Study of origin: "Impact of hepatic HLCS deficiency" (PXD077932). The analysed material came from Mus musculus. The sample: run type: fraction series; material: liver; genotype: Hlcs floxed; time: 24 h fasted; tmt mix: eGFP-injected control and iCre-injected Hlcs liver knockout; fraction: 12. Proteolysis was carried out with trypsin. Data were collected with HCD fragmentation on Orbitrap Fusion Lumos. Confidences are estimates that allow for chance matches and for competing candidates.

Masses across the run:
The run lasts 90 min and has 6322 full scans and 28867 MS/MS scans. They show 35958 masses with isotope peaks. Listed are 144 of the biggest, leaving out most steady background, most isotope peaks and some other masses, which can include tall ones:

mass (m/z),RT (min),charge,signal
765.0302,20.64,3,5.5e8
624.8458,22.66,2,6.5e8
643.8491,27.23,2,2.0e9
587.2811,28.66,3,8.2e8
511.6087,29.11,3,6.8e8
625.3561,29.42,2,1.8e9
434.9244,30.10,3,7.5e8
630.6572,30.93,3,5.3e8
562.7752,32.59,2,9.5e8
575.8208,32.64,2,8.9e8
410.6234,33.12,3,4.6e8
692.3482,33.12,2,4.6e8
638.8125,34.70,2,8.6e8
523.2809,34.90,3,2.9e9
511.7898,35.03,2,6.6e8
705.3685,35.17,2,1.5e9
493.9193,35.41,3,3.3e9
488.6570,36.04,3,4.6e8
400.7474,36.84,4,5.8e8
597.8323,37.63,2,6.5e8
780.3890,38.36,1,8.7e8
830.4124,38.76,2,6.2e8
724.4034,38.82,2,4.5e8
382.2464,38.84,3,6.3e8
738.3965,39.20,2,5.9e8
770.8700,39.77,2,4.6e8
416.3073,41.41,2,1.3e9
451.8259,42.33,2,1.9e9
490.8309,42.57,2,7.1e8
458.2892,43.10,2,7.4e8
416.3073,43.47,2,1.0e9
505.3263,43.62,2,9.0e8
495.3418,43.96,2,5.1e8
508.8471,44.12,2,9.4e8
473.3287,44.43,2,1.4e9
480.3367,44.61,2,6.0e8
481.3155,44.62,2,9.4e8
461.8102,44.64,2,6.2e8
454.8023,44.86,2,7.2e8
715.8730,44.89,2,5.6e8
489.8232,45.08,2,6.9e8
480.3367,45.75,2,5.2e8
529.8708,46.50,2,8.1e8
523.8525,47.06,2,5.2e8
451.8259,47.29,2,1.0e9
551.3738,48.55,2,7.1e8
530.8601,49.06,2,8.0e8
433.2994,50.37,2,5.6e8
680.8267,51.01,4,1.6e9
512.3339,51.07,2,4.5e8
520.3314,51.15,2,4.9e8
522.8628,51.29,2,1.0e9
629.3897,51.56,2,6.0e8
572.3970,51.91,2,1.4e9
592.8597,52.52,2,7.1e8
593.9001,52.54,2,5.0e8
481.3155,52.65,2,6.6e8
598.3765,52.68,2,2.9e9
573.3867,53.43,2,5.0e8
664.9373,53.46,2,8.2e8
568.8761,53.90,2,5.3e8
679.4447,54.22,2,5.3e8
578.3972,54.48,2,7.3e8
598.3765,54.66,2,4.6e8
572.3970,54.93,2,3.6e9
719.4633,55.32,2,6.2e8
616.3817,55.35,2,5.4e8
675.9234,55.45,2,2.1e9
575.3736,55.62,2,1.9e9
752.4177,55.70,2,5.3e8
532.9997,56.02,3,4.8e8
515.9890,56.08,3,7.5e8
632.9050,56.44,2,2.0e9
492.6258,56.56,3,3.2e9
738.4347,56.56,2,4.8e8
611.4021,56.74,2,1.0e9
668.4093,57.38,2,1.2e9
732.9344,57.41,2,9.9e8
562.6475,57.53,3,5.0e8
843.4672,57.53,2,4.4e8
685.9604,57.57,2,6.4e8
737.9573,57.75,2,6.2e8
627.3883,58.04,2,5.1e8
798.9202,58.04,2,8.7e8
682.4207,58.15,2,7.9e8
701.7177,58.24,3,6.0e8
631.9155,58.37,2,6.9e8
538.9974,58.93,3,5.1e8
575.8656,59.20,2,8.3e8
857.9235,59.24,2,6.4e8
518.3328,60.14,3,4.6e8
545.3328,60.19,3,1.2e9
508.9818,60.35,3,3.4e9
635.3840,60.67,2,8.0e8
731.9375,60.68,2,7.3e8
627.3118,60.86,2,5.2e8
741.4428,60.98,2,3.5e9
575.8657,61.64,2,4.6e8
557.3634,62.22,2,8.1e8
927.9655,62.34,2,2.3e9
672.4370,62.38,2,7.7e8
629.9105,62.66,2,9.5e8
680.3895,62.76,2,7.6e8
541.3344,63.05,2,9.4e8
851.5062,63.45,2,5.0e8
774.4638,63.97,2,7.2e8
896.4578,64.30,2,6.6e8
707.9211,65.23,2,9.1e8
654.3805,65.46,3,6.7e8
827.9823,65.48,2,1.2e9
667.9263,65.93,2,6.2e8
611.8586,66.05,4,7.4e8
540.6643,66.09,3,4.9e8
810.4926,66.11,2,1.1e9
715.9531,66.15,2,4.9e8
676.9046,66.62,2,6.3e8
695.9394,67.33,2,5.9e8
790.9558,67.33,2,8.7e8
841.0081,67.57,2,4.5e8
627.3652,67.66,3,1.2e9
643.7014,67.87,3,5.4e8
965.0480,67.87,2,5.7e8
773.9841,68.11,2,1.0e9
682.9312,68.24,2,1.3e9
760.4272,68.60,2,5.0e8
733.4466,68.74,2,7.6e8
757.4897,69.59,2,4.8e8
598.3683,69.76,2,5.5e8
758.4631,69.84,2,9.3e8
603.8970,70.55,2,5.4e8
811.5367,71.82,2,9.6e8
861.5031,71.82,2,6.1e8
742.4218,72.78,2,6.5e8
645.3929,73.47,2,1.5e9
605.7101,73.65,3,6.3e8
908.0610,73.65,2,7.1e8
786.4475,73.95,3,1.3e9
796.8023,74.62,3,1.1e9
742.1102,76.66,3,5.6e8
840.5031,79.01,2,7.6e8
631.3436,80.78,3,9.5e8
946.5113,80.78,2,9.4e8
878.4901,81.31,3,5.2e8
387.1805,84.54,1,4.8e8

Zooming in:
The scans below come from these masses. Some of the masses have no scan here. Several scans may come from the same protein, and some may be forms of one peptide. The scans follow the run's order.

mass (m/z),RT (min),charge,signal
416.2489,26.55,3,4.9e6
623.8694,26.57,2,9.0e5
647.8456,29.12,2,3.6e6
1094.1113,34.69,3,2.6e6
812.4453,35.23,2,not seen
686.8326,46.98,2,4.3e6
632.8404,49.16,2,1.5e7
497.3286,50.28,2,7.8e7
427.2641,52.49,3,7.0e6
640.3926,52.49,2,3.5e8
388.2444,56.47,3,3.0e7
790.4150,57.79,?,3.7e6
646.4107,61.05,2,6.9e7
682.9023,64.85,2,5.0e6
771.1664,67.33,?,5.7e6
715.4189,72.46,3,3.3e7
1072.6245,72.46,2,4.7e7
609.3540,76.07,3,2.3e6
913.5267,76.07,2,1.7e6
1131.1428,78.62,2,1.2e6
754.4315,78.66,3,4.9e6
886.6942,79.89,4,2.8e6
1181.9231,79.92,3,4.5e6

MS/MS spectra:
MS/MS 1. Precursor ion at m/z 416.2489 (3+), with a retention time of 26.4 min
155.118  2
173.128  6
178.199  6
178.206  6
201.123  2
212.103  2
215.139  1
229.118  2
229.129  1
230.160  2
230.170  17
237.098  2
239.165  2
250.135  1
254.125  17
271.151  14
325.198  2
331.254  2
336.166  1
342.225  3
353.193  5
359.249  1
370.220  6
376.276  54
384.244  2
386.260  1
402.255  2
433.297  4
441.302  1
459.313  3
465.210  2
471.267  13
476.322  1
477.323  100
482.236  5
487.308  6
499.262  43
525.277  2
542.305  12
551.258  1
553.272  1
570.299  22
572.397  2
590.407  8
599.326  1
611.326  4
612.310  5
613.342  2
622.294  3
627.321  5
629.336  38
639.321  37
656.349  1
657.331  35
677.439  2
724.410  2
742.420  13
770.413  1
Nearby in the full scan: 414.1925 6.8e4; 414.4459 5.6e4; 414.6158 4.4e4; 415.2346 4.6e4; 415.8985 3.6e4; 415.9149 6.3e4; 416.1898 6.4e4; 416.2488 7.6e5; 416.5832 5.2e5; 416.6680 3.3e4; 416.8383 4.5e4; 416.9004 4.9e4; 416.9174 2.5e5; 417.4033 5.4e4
Suggested sequence: NRVEASITK[TMT6plex], 0.99
From: Complement C4-B (C4b, P01029) (or a close relative)
Assigned peaks: internal SI-CO at 173.128, internal SI at 201.123, internal IT at 215.139, internal VE at 229.118, y(2)-H2O^2+ at 230.160, tag ion at 230.170, y(2)^2+ at 239.165, b(4)^2+ at 250.135, b(2)-NH3 at 254.125, b(2) at 271.151, a(3) at 342.225, b(3)-NH3 at 353.193, y(1)-NH3 at 359.249, b(3) at 370.220, y(1) at 376.276, y(2)-H2O at 459.313, a(4) at 471.267, y(2) at 477.323, b(4)-NH3 at 482.236, b(4) at 499.262, a(5) at 542.305, b(5)-NH3 at 553.272, b(5) at 570.299, y(3)-H2O at 572.397, y(3) at 590.407, a(6) at 629.336, b(6)-H2O at 639.321, b(6) at 657.331, y(4) at 677.439, a(7) at 742.420, b(7) at 770.413

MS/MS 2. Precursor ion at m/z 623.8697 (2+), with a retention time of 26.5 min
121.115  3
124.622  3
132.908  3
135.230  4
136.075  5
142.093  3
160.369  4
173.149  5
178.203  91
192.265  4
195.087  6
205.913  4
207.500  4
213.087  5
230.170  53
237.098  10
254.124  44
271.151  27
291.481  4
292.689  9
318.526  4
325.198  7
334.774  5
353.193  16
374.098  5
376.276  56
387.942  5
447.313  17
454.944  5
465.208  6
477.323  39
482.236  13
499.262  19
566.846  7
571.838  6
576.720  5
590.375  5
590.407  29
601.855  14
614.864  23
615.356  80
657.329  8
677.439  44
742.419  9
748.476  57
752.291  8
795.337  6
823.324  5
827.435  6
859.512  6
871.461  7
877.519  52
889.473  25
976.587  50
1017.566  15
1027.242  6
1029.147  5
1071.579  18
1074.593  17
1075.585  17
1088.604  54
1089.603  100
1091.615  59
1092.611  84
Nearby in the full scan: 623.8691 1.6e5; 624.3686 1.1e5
The same neutral mass as scan 1, at another charge and at about the same time. Recurring here: that scan's b(2), b(4), b(6), y(1), y(2), y(3) and y(4).
Suggested sequence: NRVEASITK[TMT6plex], 0.99
From: Complement C4-B (C4b, P01029) (or a close relative)
Assigned peaks: tag ion at 230.170, b(2)-NH3 at 254.124, b(2) at 271.151, b(3)-NH3 at 353.193, y(1) at 376.276, y(2) at 477.323, b(4)-NH3 at 482.236, b(4) at 499.262, y(8)^2+ at 566.846, y(3) at 590.407, parent-H2O^2+ at 614.864, parent-NH3^2+ at 615.356, b(6) at 657.329, y(4) at 677.439, y(5) at 748.476, y(6)-H2O at 859.512, b(8) at 871.461, y(6) at 877.519, y(7) at 976.587

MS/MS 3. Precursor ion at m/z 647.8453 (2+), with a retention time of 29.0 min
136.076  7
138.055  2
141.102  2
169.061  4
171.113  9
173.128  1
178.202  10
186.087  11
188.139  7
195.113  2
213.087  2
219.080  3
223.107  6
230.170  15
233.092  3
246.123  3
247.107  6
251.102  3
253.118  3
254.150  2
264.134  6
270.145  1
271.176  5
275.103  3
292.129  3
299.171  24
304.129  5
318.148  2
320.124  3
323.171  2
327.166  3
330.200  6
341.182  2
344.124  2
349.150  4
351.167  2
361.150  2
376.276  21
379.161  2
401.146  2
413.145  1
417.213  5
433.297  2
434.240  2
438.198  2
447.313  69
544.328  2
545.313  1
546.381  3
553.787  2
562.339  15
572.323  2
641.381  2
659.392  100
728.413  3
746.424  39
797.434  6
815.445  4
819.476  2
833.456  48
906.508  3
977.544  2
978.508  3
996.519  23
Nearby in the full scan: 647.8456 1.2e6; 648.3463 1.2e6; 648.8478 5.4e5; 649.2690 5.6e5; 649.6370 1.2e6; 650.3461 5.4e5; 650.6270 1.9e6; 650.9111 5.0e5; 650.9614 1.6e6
Suggested sequence: LGQYSSPDAK[TMT6plex], 0.99
From: Complement C4-B (C4b, P01029) (or a close relative)
Assigned peaks: Imm-Y at 136.076, b(2) at 171.113, internal GQ at 186.087, internal PD at 213.087, internal YS-CO at 223.107, tag ion at 230.170, internal YS-H2O at 233.092, internal YS at 251.102, internal QY-CO at 264.134, a(3) at 271.176, internal QY at 292.129, b(3) at 299.171, internal GQY at 349.150, internal QYS-H2O at 361.150, y(1) at 376.276, internal QYS at 379.161, y(2) at 447.313, y(3)-H2O at 544.328, y(3)-NH3 at 545.313, y(8)-H2O^2+ at 553.787, y(3) at 562.339, y(4)-H2O at 641.381, y(4) at 659.392, y(5)-H2O at 728.413, y(5) at 746.424, y(6)-H2O at 815.445, y(6) at 833.456, y(7)-H2O at 978.508, y(7) at 996.519

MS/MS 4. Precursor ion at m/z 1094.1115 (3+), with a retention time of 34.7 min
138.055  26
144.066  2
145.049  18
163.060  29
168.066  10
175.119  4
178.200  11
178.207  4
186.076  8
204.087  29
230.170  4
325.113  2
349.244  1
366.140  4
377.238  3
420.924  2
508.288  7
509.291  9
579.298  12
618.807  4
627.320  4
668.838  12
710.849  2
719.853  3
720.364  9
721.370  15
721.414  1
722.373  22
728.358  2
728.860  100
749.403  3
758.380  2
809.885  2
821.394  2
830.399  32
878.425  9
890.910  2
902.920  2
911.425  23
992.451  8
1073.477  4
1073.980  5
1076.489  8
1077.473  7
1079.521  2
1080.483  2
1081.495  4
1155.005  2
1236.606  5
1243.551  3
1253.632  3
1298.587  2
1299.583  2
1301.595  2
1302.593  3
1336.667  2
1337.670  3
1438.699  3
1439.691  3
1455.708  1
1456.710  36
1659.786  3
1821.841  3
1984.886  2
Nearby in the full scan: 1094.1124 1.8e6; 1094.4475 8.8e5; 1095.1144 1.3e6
Suggested sequence: [TMT6plex]-FSDGLESN[Glycan:HexNAc2Hex10]R, 0.90
From: Complement C4-B (C4b, P01029) (or a close relative)
Assigned peaks: ox HexNAc fragment at 138.055, ox HexNAc fragment at 144.066, ox HexNAc-2H2O at 168.066, y(1) at 175.119, ox HexNAc-H2O at 186.076, ox HexNAc at 204.087, tag ion at 230.170, a(1) at 349.244, ox HexHexNAc at 366.140, b(1) at 377.238, b(3) at 579.298, Y0^2+ at 627.320, Y1^2+ at 728.860, b(5) at 749.403, Y2^2+ at 830.399, Y3^2+ at 911.425, Y4^2+ at 992.451, Y5^2+ at 1073.477, Y5^2+ isotope at 1073.980, b(8) at 1079.521, Y0 at 1253.632, Y1 at 1456.710, Y2 at 1659.786, Y3 at 1821.841

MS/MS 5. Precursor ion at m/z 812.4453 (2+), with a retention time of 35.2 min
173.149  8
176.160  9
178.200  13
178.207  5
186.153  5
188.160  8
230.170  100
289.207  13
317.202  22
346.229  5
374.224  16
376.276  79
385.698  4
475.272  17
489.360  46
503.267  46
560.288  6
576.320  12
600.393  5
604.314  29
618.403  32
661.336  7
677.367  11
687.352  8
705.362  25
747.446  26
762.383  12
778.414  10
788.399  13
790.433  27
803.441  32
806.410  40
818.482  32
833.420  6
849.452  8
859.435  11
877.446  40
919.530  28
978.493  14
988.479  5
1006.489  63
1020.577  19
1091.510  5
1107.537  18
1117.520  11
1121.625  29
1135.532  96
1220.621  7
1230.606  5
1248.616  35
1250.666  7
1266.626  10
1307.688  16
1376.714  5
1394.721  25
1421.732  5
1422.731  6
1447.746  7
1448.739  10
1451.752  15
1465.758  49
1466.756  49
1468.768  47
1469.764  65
Suggested sequence: [TMT6plex]-SGETTTAEEIK[TMT6plex], 0.99
From: Medium-chain acyl-CoA ligase ACSF2, mitochondrial (Acsf2, Q8VCW8)
Assigned peaks: tag ion at 230.170, a(1) at 289.207, b(1) at 317.202, a(2) at 346.229, b(2) at 374.224, y(1) at 376.276, a(3) at 475.272, y(2) at 489.360, b(3) at 503.267, a(4) at 576.320, y(3)-H2O at 600.393, b(4) at 604.314, y(3) at 618.403, a(5) at 677.367, b(5)-H2O at 687.352, b(5) at 705.362, y(4) at 747.446, a(6) at 778.414, b(6)-H2O at 788.399, parent-H2O^2+ at 803.441, b(6) at 806.410, y(5) at 818.482, a(7) at 849.452, b(7)-H2O at 859.435, b(7) at 877.446, y(6) at 919.530, a(8) at 978.493, b(8)-H2O at 988.479, b(8) at 1006.489, y(7) at 1020.577, a(9) at 1107.537, b(9)-H2O at 1117.520, y(8) at 1121.625, b(9) at 1135.532, a(10) at 1220.621, b(10)-H2O at 1230.606, b(10) at 1248.616, y(9) at 1250.666, y(10) at 1307.688

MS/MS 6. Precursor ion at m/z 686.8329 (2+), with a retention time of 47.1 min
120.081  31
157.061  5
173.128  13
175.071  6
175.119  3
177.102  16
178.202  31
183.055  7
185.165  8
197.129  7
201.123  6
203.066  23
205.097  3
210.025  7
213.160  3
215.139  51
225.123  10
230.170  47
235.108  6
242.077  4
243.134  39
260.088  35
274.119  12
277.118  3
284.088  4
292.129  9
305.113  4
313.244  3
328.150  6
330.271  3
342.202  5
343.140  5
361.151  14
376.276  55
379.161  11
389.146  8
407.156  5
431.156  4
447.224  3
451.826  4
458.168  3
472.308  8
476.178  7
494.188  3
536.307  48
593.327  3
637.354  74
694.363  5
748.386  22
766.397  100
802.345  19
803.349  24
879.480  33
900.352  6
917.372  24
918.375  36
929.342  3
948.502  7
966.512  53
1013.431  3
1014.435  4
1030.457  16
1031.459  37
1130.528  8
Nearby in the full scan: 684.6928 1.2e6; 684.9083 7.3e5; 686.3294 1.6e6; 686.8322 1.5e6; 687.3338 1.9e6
Suggested sequence: SDGFSIETC[Carbamidomethyl]K[TMT6plex], 0.99
From: Calpain-2 catalytic subunit (Capn2, O08529)
Assigned peaks: Imm-F at 120.081, internal SI-CO at 173.128, a(2) at 175.071, internal GF-CO at 177.102, internal SI at 201.123, b(2) at 203.066, internal GF at 205.097, internal IE-CO at 215.139, internal IE-H2O at 225.123, tag ion at 230.170, internal FS at 235.108, b(3)-H2O at 242.077, internal IE at 243.134, b(3) at 260.088, internal GFS-H2O at 274.119, internal GFS at 292.129, y(1) at 376.276, a(4) at 379.161, b(4)-H2O at 389.146, b(4) at 407.156, b(5)-H2O at 476.178, b(5) at 494.188, y(2) at 536.307, y(3) at 637.354, y(4)-H2O at 748.386, y(4) at 766.397, y(5) at 879.480, y(6)-H2O at 948.502, y(6) at 966.512

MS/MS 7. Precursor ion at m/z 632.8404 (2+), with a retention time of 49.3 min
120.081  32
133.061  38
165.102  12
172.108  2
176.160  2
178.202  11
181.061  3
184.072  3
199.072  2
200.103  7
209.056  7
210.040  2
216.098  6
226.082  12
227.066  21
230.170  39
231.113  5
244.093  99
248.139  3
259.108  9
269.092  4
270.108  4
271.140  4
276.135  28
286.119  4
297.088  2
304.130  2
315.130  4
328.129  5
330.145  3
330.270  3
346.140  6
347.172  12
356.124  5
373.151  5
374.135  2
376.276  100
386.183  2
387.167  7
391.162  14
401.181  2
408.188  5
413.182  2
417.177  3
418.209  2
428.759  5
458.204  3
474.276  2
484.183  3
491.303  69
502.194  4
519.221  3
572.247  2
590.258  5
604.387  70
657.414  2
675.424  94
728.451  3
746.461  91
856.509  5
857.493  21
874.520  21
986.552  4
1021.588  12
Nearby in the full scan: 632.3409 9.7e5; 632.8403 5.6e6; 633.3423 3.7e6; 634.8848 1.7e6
Suggested sequence: DQFQAALDK[TMT6plex], 0.99
From: Complement C4-B (C4b, P01029) (or a close relative)
Assigned peaks: Imm-F at 120.081, internal QA-CO at 172.108, internal QA at 200.103, a(2) at 216.098, b(2)-H2O at 226.082, b(2)-NH3 at 227.066, tag ion at 230.170, b(2) at 244.093, internal QF-CO at 248.139, internal QAA at 271.140, internal QF at 276.135, internal FQA at 347.172, b(3)-H2O at 373.151, b(3)-NH3 at 374.135, y(1) at 376.276, b(3) at 391.162, internal FQAA at 418.209, y(6)-H2O^2+ at 428.759, y(2)-NH3 at 474.276, y(2) at 491.303, b(4)-NH3 at 502.194, b(4) at 519.221, b(5)-H2O at 572.247, b(5) at 590.258, y(3) at 604.387, y(4)-H2O at 657.414, y(4) at 675.424, y(5)-H2O at 728.451, y(5) at 746.461, y(6)-H2O at 856.509, y(6)-NH3 at 857.493, y(6) at 874.520, y(7) at 1021.588

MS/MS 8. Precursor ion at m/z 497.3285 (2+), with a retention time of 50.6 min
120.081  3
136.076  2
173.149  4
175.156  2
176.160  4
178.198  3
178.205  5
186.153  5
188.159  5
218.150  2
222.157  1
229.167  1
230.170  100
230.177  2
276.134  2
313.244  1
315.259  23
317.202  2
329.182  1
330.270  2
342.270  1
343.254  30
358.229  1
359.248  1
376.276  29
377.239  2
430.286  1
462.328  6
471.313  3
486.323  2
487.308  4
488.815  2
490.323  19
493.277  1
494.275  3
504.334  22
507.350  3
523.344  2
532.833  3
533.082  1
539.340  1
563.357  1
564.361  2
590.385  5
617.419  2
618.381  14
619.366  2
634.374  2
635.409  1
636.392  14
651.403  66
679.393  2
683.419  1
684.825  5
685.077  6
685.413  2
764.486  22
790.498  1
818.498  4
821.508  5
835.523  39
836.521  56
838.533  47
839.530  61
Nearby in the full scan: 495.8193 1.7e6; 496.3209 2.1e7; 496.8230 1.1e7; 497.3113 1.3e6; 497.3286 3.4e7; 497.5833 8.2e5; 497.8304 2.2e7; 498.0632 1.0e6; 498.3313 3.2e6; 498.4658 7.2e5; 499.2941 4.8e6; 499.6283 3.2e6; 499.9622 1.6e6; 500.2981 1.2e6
Suggested sequence: unassigned

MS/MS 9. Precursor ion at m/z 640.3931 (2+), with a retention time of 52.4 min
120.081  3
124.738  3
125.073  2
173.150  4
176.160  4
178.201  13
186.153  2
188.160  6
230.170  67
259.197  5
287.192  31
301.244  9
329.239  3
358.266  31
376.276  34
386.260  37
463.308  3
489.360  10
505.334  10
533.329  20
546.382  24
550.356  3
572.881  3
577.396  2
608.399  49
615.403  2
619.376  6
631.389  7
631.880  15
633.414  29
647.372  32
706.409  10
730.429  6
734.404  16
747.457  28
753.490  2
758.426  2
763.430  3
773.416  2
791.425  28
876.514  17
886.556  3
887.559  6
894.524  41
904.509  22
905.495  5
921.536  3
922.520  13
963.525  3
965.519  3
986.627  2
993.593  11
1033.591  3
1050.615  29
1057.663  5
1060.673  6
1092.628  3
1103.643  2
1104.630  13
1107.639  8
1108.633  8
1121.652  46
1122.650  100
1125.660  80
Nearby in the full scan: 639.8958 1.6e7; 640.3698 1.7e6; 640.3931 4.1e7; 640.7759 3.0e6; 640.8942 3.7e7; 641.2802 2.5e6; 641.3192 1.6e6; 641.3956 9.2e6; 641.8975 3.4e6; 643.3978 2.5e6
Suggested sequence: [TMT6plex]-GVFNSGLK[TMT6plex], 0.99
From: Succinate--CoA ligase [GDP-forming] subunit beta, mitochondrial (Suclg2, Q9Z2I8)
Assigned peaks: Imm-F at 120.081, tag ion at 230.170, a(1) at 259.197, b(1) at 287.192, a(2) at 358.266, y(1) at 376.276, b(2) at 386.260, y(2) at 489.360, a(3) at 505.334, b(3) at 533.329, y(3) at 546.382, y(4)-H2O at 615.403, a(4) at 619.376, parent-H2O^2+ at 631.389, parent-NH3^2+ at 631.880, y(4) at 633.414, b(4) at 647.372, a(5) at 706.409, y(5)-NH3 at 730.429, b(5) at 734.404, y(5) at 747.457, a(6) at 763.430, b(6)-H2O at 773.416, b(6) at 791.425, y(6)-H2O at 876.514, y(6) at 894.524, b(7) at 904.509, y(7) at 993.593

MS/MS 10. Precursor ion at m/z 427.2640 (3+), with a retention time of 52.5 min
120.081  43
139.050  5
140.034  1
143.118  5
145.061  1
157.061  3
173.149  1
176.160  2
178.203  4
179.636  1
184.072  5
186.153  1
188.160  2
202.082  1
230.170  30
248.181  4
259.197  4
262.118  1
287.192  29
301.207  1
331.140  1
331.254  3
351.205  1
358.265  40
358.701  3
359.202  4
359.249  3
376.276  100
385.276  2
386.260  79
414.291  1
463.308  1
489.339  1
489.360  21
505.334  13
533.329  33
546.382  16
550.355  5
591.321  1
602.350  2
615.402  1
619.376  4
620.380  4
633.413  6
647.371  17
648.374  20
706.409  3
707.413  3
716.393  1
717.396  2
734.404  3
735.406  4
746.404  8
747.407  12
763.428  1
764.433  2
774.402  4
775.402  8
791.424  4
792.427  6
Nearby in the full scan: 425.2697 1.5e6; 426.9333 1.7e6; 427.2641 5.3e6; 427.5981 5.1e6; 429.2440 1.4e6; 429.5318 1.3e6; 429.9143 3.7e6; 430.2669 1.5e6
Same neutral mass as scan 9, in a different charge state and at about the same time. Recurring here: scan 9's b(3), b(4), b(5), b(6), y(1), y(2), y(3) and y(4).
Suggested sequence: [TMT6plex]-GVFNSGLK[TMT6plex], 0.99
From: Succinate--CoA ligase [GDP-forming] subunit beta, mitochondrial (Suclg2, Q9Z2I8)
Assigned peaks: Imm-F at 120.081, internal SG at 145.061, internal NS-H2O at 184.072, internal NS at 202.082, tag ion at 230.170, a(1) at 259.197, internal FN at 262.118, b(1) at 287.192, a(2) at 358.265, y(1)-NH3 at 359.249, y(1) at 376.276, b(2) at 386.260, y(2) at 489.360, a(3) at 505.334, b(3) at 533.329, y(3) at 546.382, y(4)-H2O at 615.402, a(4) at 619.376, y(4) at 633.413, b(4) at 647.371, a(5) at 706.409, b(5)-H2O at 716.393, b(5) at 734.404, a(6) at 763.428, b(6)-NH3 at 774.402, b(6) at 791.424

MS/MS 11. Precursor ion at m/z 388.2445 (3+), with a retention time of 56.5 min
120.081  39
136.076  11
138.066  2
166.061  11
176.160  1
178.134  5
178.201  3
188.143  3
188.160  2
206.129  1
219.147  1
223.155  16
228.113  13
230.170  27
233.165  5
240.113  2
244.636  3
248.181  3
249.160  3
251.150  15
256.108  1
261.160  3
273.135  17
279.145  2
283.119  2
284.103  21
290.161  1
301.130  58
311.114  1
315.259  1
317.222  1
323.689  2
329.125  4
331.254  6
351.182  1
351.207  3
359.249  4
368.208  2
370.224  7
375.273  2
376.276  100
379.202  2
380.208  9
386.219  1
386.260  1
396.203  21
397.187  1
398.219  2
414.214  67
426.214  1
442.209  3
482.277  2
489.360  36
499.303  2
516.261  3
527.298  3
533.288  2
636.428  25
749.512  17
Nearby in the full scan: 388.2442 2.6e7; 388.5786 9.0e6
Suggested sequence: LYHLFLK[TMT6plex], 0.95
From: Succinate--CoA ligase [GDP-forming] subunit beta, mitochondrial (Suclg2, Q9Z2I8)
Assigned peaks: Imm-F at 120.081, Imm-Y at 136.076, internal HL-CO at 223.155, tag ion at 230.170, internal LF-CO at 233.165, a(2) at 249.160, internal HL at 251.150, internal LF at 261.160, internal YH-CO at 273.135, internal YH at 301.130, y(1)-NH3 at 359.249, y(1) at 376.276, a(3) at 386.219, b(3)-H2O at 396.203, internal HLF at 398.219, b(3) at 414.214, y(2) at 489.360, a(4) at 499.303, b(4) at 527.298, y(3) at 636.428, y(4) at 749.512

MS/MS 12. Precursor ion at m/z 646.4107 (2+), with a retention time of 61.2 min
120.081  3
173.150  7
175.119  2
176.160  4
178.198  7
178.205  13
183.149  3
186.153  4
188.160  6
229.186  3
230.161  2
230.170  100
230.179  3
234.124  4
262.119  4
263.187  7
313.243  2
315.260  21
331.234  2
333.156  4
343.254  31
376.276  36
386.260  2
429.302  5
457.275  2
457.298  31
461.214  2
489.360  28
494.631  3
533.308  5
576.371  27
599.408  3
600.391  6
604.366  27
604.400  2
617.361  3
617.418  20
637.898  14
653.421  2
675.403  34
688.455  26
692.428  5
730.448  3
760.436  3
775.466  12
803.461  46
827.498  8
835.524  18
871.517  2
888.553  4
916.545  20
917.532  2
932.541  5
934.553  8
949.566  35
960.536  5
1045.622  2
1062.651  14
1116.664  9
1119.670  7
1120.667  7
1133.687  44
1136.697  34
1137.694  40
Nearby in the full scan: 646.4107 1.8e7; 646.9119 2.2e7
Suggested sequence: [TMT6plex]-LNFAQLK[TMT6plex], 0.99
From: Medium-chain acyl-CoA ligase ACSF2, mitochondrial (Acsf2, Q8VCW8)
Assigned peaks: Imm-F at 120.081, tag ion at 230.170, internal NF-CO at 234.124, internal NF at 262.119, a(1) at 315.260, internal NFA at 333.156, b(1) at 343.254, y(1) at 376.276, a(2) at 429.302, b(2) at 457.298, internal NFAQ at 461.214, y(2) at 489.360, a(3) at 576.371, y(3)-H2O at 599.408, y(3)-NH3 at 600.391, b(3) at 604.366, y(3) at 617.418, parent-NH3^2+ at 637.898, b(4) at 675.403, y(4) at 688.455, a(5) at 775.466, b(5) at 803.461, y(5) at 835.524, a(6) at 888.553, b(6) at 916.545, y(6)-NH3 at 932.541, y(6) at 949.566

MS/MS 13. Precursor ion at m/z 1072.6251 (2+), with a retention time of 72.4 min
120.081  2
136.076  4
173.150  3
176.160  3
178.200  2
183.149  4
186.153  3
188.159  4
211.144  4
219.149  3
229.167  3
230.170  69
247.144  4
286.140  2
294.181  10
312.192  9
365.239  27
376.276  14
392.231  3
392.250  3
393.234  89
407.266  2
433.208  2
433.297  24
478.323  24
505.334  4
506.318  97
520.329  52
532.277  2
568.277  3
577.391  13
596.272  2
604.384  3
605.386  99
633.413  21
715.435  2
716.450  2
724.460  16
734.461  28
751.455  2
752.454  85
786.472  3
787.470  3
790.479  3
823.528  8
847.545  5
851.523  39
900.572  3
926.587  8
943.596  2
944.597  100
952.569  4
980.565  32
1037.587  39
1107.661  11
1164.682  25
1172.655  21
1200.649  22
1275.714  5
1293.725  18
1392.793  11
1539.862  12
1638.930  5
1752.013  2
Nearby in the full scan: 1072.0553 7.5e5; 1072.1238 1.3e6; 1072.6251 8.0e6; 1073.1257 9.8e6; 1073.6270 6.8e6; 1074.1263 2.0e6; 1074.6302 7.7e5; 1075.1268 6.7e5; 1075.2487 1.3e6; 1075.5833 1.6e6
Suggested sequence: [TMT6plex]-YIVFVEGYPLTISGK[TMT6plex], 0.99
From: Medium-chain acyl-CoA ligase ACSF2, mitochondrial (Acsf2, Q8VCW8)
Assigned peaks: Imm-F at 120.081, Imm-Y at 136.076, internal PL-CO at 183.149, internal PL at 211.144, internal VF-CO at 219.149, tag ion at 230.170, internal VF at 247.144, internal VEG at 286.140, internal PLT-H2O at 294.181, internal PLT at 312.192, a(1) at 365.239, y(1) at 376.276, b(1) at 393.234, internal FVEG at 433.208, y(2) at 433.297, a(2) at 478.323, b(2) at 506.318, y(3) at 520.329, a(3) at 577.391, b(3) at 605.386, y(4) at 633.413, y(5)-H2O at 716.450, a(4) at 724.460, y(5) at 734.461, b(4) at 752.454, a(5) at 823.528, y(6) at 847.545, b(5) at 851.523, y(7)-H2O at 926.587, y(7) at 944.597, a(6) at 952.569, b(6) at 980.565, b(7) at 1037.587, y(8) at 1107.661, y(9) at 1164.682, a(8) at 1172.655, b(8) at 1200.649, y(10)-H2O at 1275.714, y(10) at 1293.725, y(11) at 1392.793, y(12) at 1539.862, y(13) at 1638.930, y(14) at 1752.013

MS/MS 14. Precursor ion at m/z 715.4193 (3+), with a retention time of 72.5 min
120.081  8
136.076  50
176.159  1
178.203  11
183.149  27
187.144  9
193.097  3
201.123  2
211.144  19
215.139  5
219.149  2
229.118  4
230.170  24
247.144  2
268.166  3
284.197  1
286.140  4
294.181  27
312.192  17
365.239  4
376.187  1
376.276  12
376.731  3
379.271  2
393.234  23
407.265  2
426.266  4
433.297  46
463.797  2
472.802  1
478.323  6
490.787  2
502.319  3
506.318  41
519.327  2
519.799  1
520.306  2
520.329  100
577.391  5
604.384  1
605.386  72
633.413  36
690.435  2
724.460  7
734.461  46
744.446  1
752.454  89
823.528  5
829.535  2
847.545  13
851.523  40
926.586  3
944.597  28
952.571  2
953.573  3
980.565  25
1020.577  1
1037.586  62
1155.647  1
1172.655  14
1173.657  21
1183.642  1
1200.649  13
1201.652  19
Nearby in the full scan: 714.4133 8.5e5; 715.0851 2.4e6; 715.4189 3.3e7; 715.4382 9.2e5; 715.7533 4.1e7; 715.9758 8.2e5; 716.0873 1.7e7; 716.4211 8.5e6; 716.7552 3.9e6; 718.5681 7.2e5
Same neutral mass as scan 13, in a different charge state and at about the same time. The peaks in common include that scan's b(8), y(1), y(2), y(3), y(4), y(5), y(6) and y(7).
Suggested sequence: [TMT6plex]-YIVFVEGYPLTISGK[TMT6plex], 0.99
From: Medium-chain acyl-CoA ligase ACSF2, mitochondrial (Acsf2, Q8VCW8)
Assigned peaks: Imm-F at 120.081, Imm-Y at 136.076, internal PL-CO at 183.149, internal LT-CO at 187.144, internal IS at 201.123, internal PL at 211.144, internal LT at 215.139, internal VF-CO at 219.149, internal VE at 229.118, tag ion at 230.170, internal VF at 247.144, internal VEG at 286.140, internal PLT-H2O at 294.181, internal PLT at 312.192, a(1) at 365.239, internal FVE at 376.187, y(1) at 376.276, b(1) at 393.234, y(2) at 433.297, y(7)-H2O^2+ at 463.797, y(7)^2+ at 472.802, a(2) at 478.323, y(3)-H2O at 502.319, b(2) at 506.318, y(3) at 520.329, a(3) at 577.391, b(3) at 605.386, y(4) at 633.413, a(4) at 724.460, y(5) at 734.461, b(4) at 752.454, a(5) at 823.528, y(6)-H2O at 829.535, y(6) at 847.545, b(5) at 851.523, y(7)-H2O at 926.586, y(7) at 944.597, a(6) at 952.571, b(6) at 980.565, b(7) at 1037.586, a(8) at 1172.655, a(8) isotope at 1173.657, b(8) at 1200.649, b(8) isotope at 1201.652

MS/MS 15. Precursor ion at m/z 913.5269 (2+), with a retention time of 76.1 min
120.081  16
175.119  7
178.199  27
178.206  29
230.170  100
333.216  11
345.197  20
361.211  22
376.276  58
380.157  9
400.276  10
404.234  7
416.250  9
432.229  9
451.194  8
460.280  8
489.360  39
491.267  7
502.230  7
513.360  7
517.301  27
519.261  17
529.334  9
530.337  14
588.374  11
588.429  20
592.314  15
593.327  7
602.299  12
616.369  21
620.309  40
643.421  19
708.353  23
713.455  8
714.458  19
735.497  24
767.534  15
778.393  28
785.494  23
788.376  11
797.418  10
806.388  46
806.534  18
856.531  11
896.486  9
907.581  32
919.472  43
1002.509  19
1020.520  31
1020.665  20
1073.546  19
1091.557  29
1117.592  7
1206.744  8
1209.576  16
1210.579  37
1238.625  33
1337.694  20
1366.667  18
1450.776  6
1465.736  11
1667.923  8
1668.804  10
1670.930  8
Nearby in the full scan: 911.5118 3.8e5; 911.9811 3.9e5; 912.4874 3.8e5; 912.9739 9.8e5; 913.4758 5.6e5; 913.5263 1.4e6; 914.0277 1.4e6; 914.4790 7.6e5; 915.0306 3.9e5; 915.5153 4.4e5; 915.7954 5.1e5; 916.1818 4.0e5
Suggested sequence: [TMT6plex]-DSSTWLTAFVLK[TMT6plex], 0.99
From: Complement C4-B (C4b, P01029) (or a close relative)
Assigned peaks: Imm-F at 120.081, tag ion at 230.170, b(1) at 345.197, y(1) at 376.276, a(2) at 404.234, b(2) at 432.229, y(2) at 489.360, a(3) at 491.267, b(3) at 519.261, y(3) at 588.429, a(4) at 592.314, b(4)-H2O at 602.299, b(4) at 620.309, y(4) at 735.497, a(5) at 778.393, b(5)-H2O at 788.376, b(5) at 806.388, y(5) at 806.534, y(6) at 907.581, b(6) at 919.472, b(7)-H2O at 1002.509, b(7) at 1020.520, y(7) at 1020.665, b(8)-H2O at 1073.546, b(8) at 1091.557, y(8) at 1206.744, b(9) at 1238.625, b(10) at 1337.694, b(11) at 1450.776

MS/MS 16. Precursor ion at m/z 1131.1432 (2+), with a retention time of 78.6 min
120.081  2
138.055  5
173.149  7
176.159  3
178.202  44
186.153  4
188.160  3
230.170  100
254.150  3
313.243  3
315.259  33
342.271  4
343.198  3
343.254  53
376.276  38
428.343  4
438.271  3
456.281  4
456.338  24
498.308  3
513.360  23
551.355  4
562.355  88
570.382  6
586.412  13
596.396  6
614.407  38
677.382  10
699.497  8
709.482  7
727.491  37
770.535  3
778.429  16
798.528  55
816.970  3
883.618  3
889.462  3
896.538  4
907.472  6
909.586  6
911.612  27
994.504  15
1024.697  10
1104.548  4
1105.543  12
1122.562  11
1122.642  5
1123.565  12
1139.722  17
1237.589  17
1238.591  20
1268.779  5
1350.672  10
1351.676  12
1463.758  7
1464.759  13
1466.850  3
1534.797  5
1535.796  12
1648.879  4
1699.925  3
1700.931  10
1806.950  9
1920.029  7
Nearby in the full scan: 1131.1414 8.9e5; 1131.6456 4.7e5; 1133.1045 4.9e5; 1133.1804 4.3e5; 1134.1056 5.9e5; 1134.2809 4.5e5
Suggested sequence: [TMT6plex]-ILGTLALIDQSETDWK[TMT6plex], 0.99
From: Inorganic pyrophosphatase 2, mitochondrial (Ppa2, Q91VM9)
Assigned peaks: tag ion at 230.170, a(1) at 315.259, internal GTLA at 343.198, b(1) at 343.254, y(1) at 376.276, a(2) at 428.343, b(2) at 456.338, b(3) at 513.360, y(2) at 562.355, a(4) at 586.412, b(4)-H2O at 596.396, b(4) at 614.407, y(3) at 677.382, a(5) at 699.497, b(5)-H2O at 709.482, b(5) at 727.491, a(6) at 770.535, y(4) at 778.429, b(6) at 798.528, a(7) at 883.618, y(5)-H2O at 889.462, y(5) at 907.472, b(7) at 911.612, y(6) at 994.504, b(8) at 1024.697, y(7)-H2O at 1104.548, y(7)-NH3 at 1105.543, y(7) at 1122.562, y(7) isotope at 1123.565, b(9) at 1139.722, y(8) at 1237.589, y(8) isotope at 1238.591, y(9) at 1350.672, y(9) isotope at 1351.676, y(10) at 1463.758, y(11) at 1534.797, b(14) at 1699.925

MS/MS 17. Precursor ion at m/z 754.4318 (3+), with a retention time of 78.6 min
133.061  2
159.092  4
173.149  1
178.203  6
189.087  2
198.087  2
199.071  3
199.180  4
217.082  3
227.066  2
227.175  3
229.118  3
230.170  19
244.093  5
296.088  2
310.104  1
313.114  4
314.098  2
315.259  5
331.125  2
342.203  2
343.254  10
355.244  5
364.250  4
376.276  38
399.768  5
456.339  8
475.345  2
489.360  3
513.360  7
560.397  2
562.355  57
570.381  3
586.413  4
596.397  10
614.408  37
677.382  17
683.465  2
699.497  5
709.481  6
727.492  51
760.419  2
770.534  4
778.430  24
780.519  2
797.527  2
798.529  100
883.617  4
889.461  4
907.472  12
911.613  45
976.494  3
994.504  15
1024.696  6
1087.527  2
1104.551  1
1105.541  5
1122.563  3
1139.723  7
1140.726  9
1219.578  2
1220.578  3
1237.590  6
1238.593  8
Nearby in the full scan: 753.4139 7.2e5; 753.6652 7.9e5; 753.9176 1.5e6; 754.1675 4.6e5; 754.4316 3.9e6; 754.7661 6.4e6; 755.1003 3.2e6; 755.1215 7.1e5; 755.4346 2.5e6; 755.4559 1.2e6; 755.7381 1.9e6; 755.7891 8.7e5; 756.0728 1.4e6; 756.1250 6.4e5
Same neutral mass as scan 16, at another charge and at about the same time. The peaks in common include scan 16's y(1), y(2), y(3), y(4), y(5), y(6), y(7) and y(8).
Suggested sequence: [TMT6plex]-ILGTLALIDQSETDWK[TMT6plex], 0.99
From: Inorganic pyrophosphatase 2, mitochondrial (Ppa2, Q91VM9)
Assigned peaks: Imm-W at 159.092, internal SE-CO at 189.087, internal SE-H2O at 199.071, internal LI-CO at 199.180, internal SE at 217.082, internal LI at 227.175, internal ID at 229.118, tag ion at 230.170, internal DQ at 244.093, internal DQS-H2O at 313.114, a(1) at 315.259, internal DQS at 331.125, internal LID at 342.203, b(1) at 343.254, y(1) at 376.276, b(2) at 456.339, b(3) at 513.360, y(2) at 562.355, a(4) at 586.413, b(4)-H2O at 596.397, b(4) at 614.408, y(3) at 677.382, a(5) at 699.497, b(5)-H2O at 709.481, b(5) at 727.492, y(4)-H2O at 760.419, a(6) at 770.534, y(4) at 778.430, b(6)-H2O at 780.519, b(6) at 798.529, a(7) at 883.617, y(5)-H2O at 889.461, y(5) at 907.472, b(7) at 911.613, y(6)-H2O at 976.494, y(6) at 994.504, b(8) at 1024.696, y(7)-H2O at 1104.551, y(7)-NH3 at 1105.541, y(7) at 1122.563, b(9) at 1139.723, b(9) isotope at 1140.726, y(8)-H2O at 1219.578, y(8)-H2O isotope at 1220.578, y(8) at 1237.590, y(8) isotope at 1238.593

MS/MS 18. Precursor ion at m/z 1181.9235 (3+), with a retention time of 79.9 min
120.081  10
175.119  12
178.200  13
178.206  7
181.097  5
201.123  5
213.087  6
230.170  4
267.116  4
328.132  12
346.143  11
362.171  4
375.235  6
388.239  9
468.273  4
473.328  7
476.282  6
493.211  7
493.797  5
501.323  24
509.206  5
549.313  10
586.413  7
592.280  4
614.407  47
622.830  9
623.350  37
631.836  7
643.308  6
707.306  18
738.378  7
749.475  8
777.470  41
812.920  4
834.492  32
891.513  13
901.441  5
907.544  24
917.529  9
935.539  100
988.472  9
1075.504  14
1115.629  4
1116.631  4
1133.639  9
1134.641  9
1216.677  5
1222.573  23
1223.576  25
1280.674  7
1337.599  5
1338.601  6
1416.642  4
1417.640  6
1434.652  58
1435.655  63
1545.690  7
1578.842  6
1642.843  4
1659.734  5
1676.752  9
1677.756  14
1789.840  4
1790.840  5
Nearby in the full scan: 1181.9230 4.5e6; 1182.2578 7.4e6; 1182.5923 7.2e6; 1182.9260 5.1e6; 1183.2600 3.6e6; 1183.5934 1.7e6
Suggested sequence: [TMT6plex]-GTLLYGTPTM[Oxidation]FVDILNQPDFSSYDFTSIR, 0.99
From: Medium-chain acyl-CoA ligase ACSF2, mitochondrial (Acsf2, Q8VCW8)
Assigned peaks: Imm-F at 120.081, y(1) at 175.119, internal SI at 201.123, internal PD at 213.087, tag ion at 230.170, internal PTM[Oxidation]-H2O at 328.132, internal PTM[Oxidation] at 346.143, internal FVD at 362.171, y(3) at 375.235, b(2) at 388.239, a(3) at 473.328, y(4) at 476.282, internal PTM[Oxidation]F at 493.211, b(3) at 501.323, internal M[Oxidation]FVD at 509.206, a(4) at 586.413, internal PTM[Oxidation]FV at 592.280, b(4) at 614.407, y(5) at 623.350, internal PTM[Oxidation]FVD at 707.306, y(6) at 738.378, a(5) at 749.475, b(5) at 777.470, b(6) at 834.492, y(7) at 901.441, a(7) at 907.544, b(7)-H2O at 917.529, b(7) at 935.539, y(8) at 988.472, y(9) at 1075.504, b(9)-H2O at 1115.629, b(9)-H2O isotope at 1116.631, b(9) at 1133.639, b(9) isotope at 1134.641, b(10)-CH4SO at 1216.677, y(10) at 1222.573, y(10) isotope at 1223.576, b(10) at 1280.674, y(11) at 1337.599, y(11) isotope at 1338.601, y(12)-H2O at 1416.642, y(12)-H2O isotope at 1417.640, y(12) at 1434.652, y(12) isotope at 1435.655, y(13)-NH3 at 1545.690, y(14)-NH3 at 1659.734, y(14) at 1676.752, y(14) isotope at 1677.756, y(15) at 1789.840, y(15) isotope at 1790.840

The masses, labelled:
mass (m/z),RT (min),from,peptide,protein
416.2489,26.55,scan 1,NRVEASITK[TMT6plex],C4b (or a close relative)
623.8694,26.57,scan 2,NRVEASITK[TMT6plex],C4b (or a close relative)
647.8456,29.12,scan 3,LGQYSSPDAK[TMT6plex],C4b (or a close relative)
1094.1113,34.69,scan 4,[TMT6plex]-FSDGLESN[Glycan:HexNAc2Hex10]R,C4b (or a close relative)
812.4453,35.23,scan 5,[TMT6plex]-SGETTTAEEIK[TMT6plex],Acsf2
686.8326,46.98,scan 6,SDGFSIETC[Carbamidomethyl]K[TMT6plex],Capn2
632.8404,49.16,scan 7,DQFQAALDK[TMT6plex],C4b (or a close relative)
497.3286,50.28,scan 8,unknown,-
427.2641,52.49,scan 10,[TMT6plex]-GVFNSGLK[TMT6plex],Suclg2
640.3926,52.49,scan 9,[TMT6plex]-GVFNSGLK[TMT6plex],Suclg2
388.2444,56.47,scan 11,LYHLFLK[TMT6plex],Suclg2
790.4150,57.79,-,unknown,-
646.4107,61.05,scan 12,[TMT6plex]-LNFAQLK[TMT6plex],Acsf2
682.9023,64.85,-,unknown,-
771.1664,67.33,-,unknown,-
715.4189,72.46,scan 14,[TMT6plex]-YIVFVEGYPLTISGK[TMT6plex],Acsf2
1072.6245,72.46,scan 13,[TMT6plex]-YIVFVEGYPLTISGK[TMT6plex],Acsf2
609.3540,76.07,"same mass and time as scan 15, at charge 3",[TMT6plex]-DSSTWLTAFVLK[TMT6plex],C4b (or a close relative)
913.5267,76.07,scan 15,[TMT6plex]-DSSTWLTAFVLK[TMT6plex],C4b (or a close relative)
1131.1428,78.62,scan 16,[TMT6plex]-ILGTLALIDQSETDWK[TMT6plex],Ppa2
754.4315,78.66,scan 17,[TMT6plex]-ILGTLALIDQSETDWK[TMT6plex],Ppa2
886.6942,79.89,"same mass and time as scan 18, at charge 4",[TMT6plex]-GTLLYGTPTM[Oxidation]FVDILNQPDFSSYDFTSIR,Acsf2
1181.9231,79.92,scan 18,[TMT6plex]-GTLLYGTPTM[Oxidation]FVDILNQPDFSSYDFTSIR,Acsf2

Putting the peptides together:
- Scans 1, 2, 3, 4, 7 and 15: 5 peptides of Complement C4-B (C4b, P01029). These scans cover residues 217-225, 315-323, 689-698, 1069-1080 and 1162-1170 of its 1738 residues. Each could also come from a close relative.
- Scans 5, 12, 13, 14 and 18: 4 peptides of Medium-chain acyl-CoA ligase ACSF2, mitochondrial (Acsf2, Q8VCW8). These scans cover residues 100-106, 350-378, 560-570 and 585-599 of its 615 residues.
- Scans 9, 10 and 11: 2 peptides of Succinate--CoA ligase [GDP-forming] subunit beta, mitochondrial (Suclg2, Q9Z2I8). These scans cover residues 95-102 and 229-235 of its 433 residues.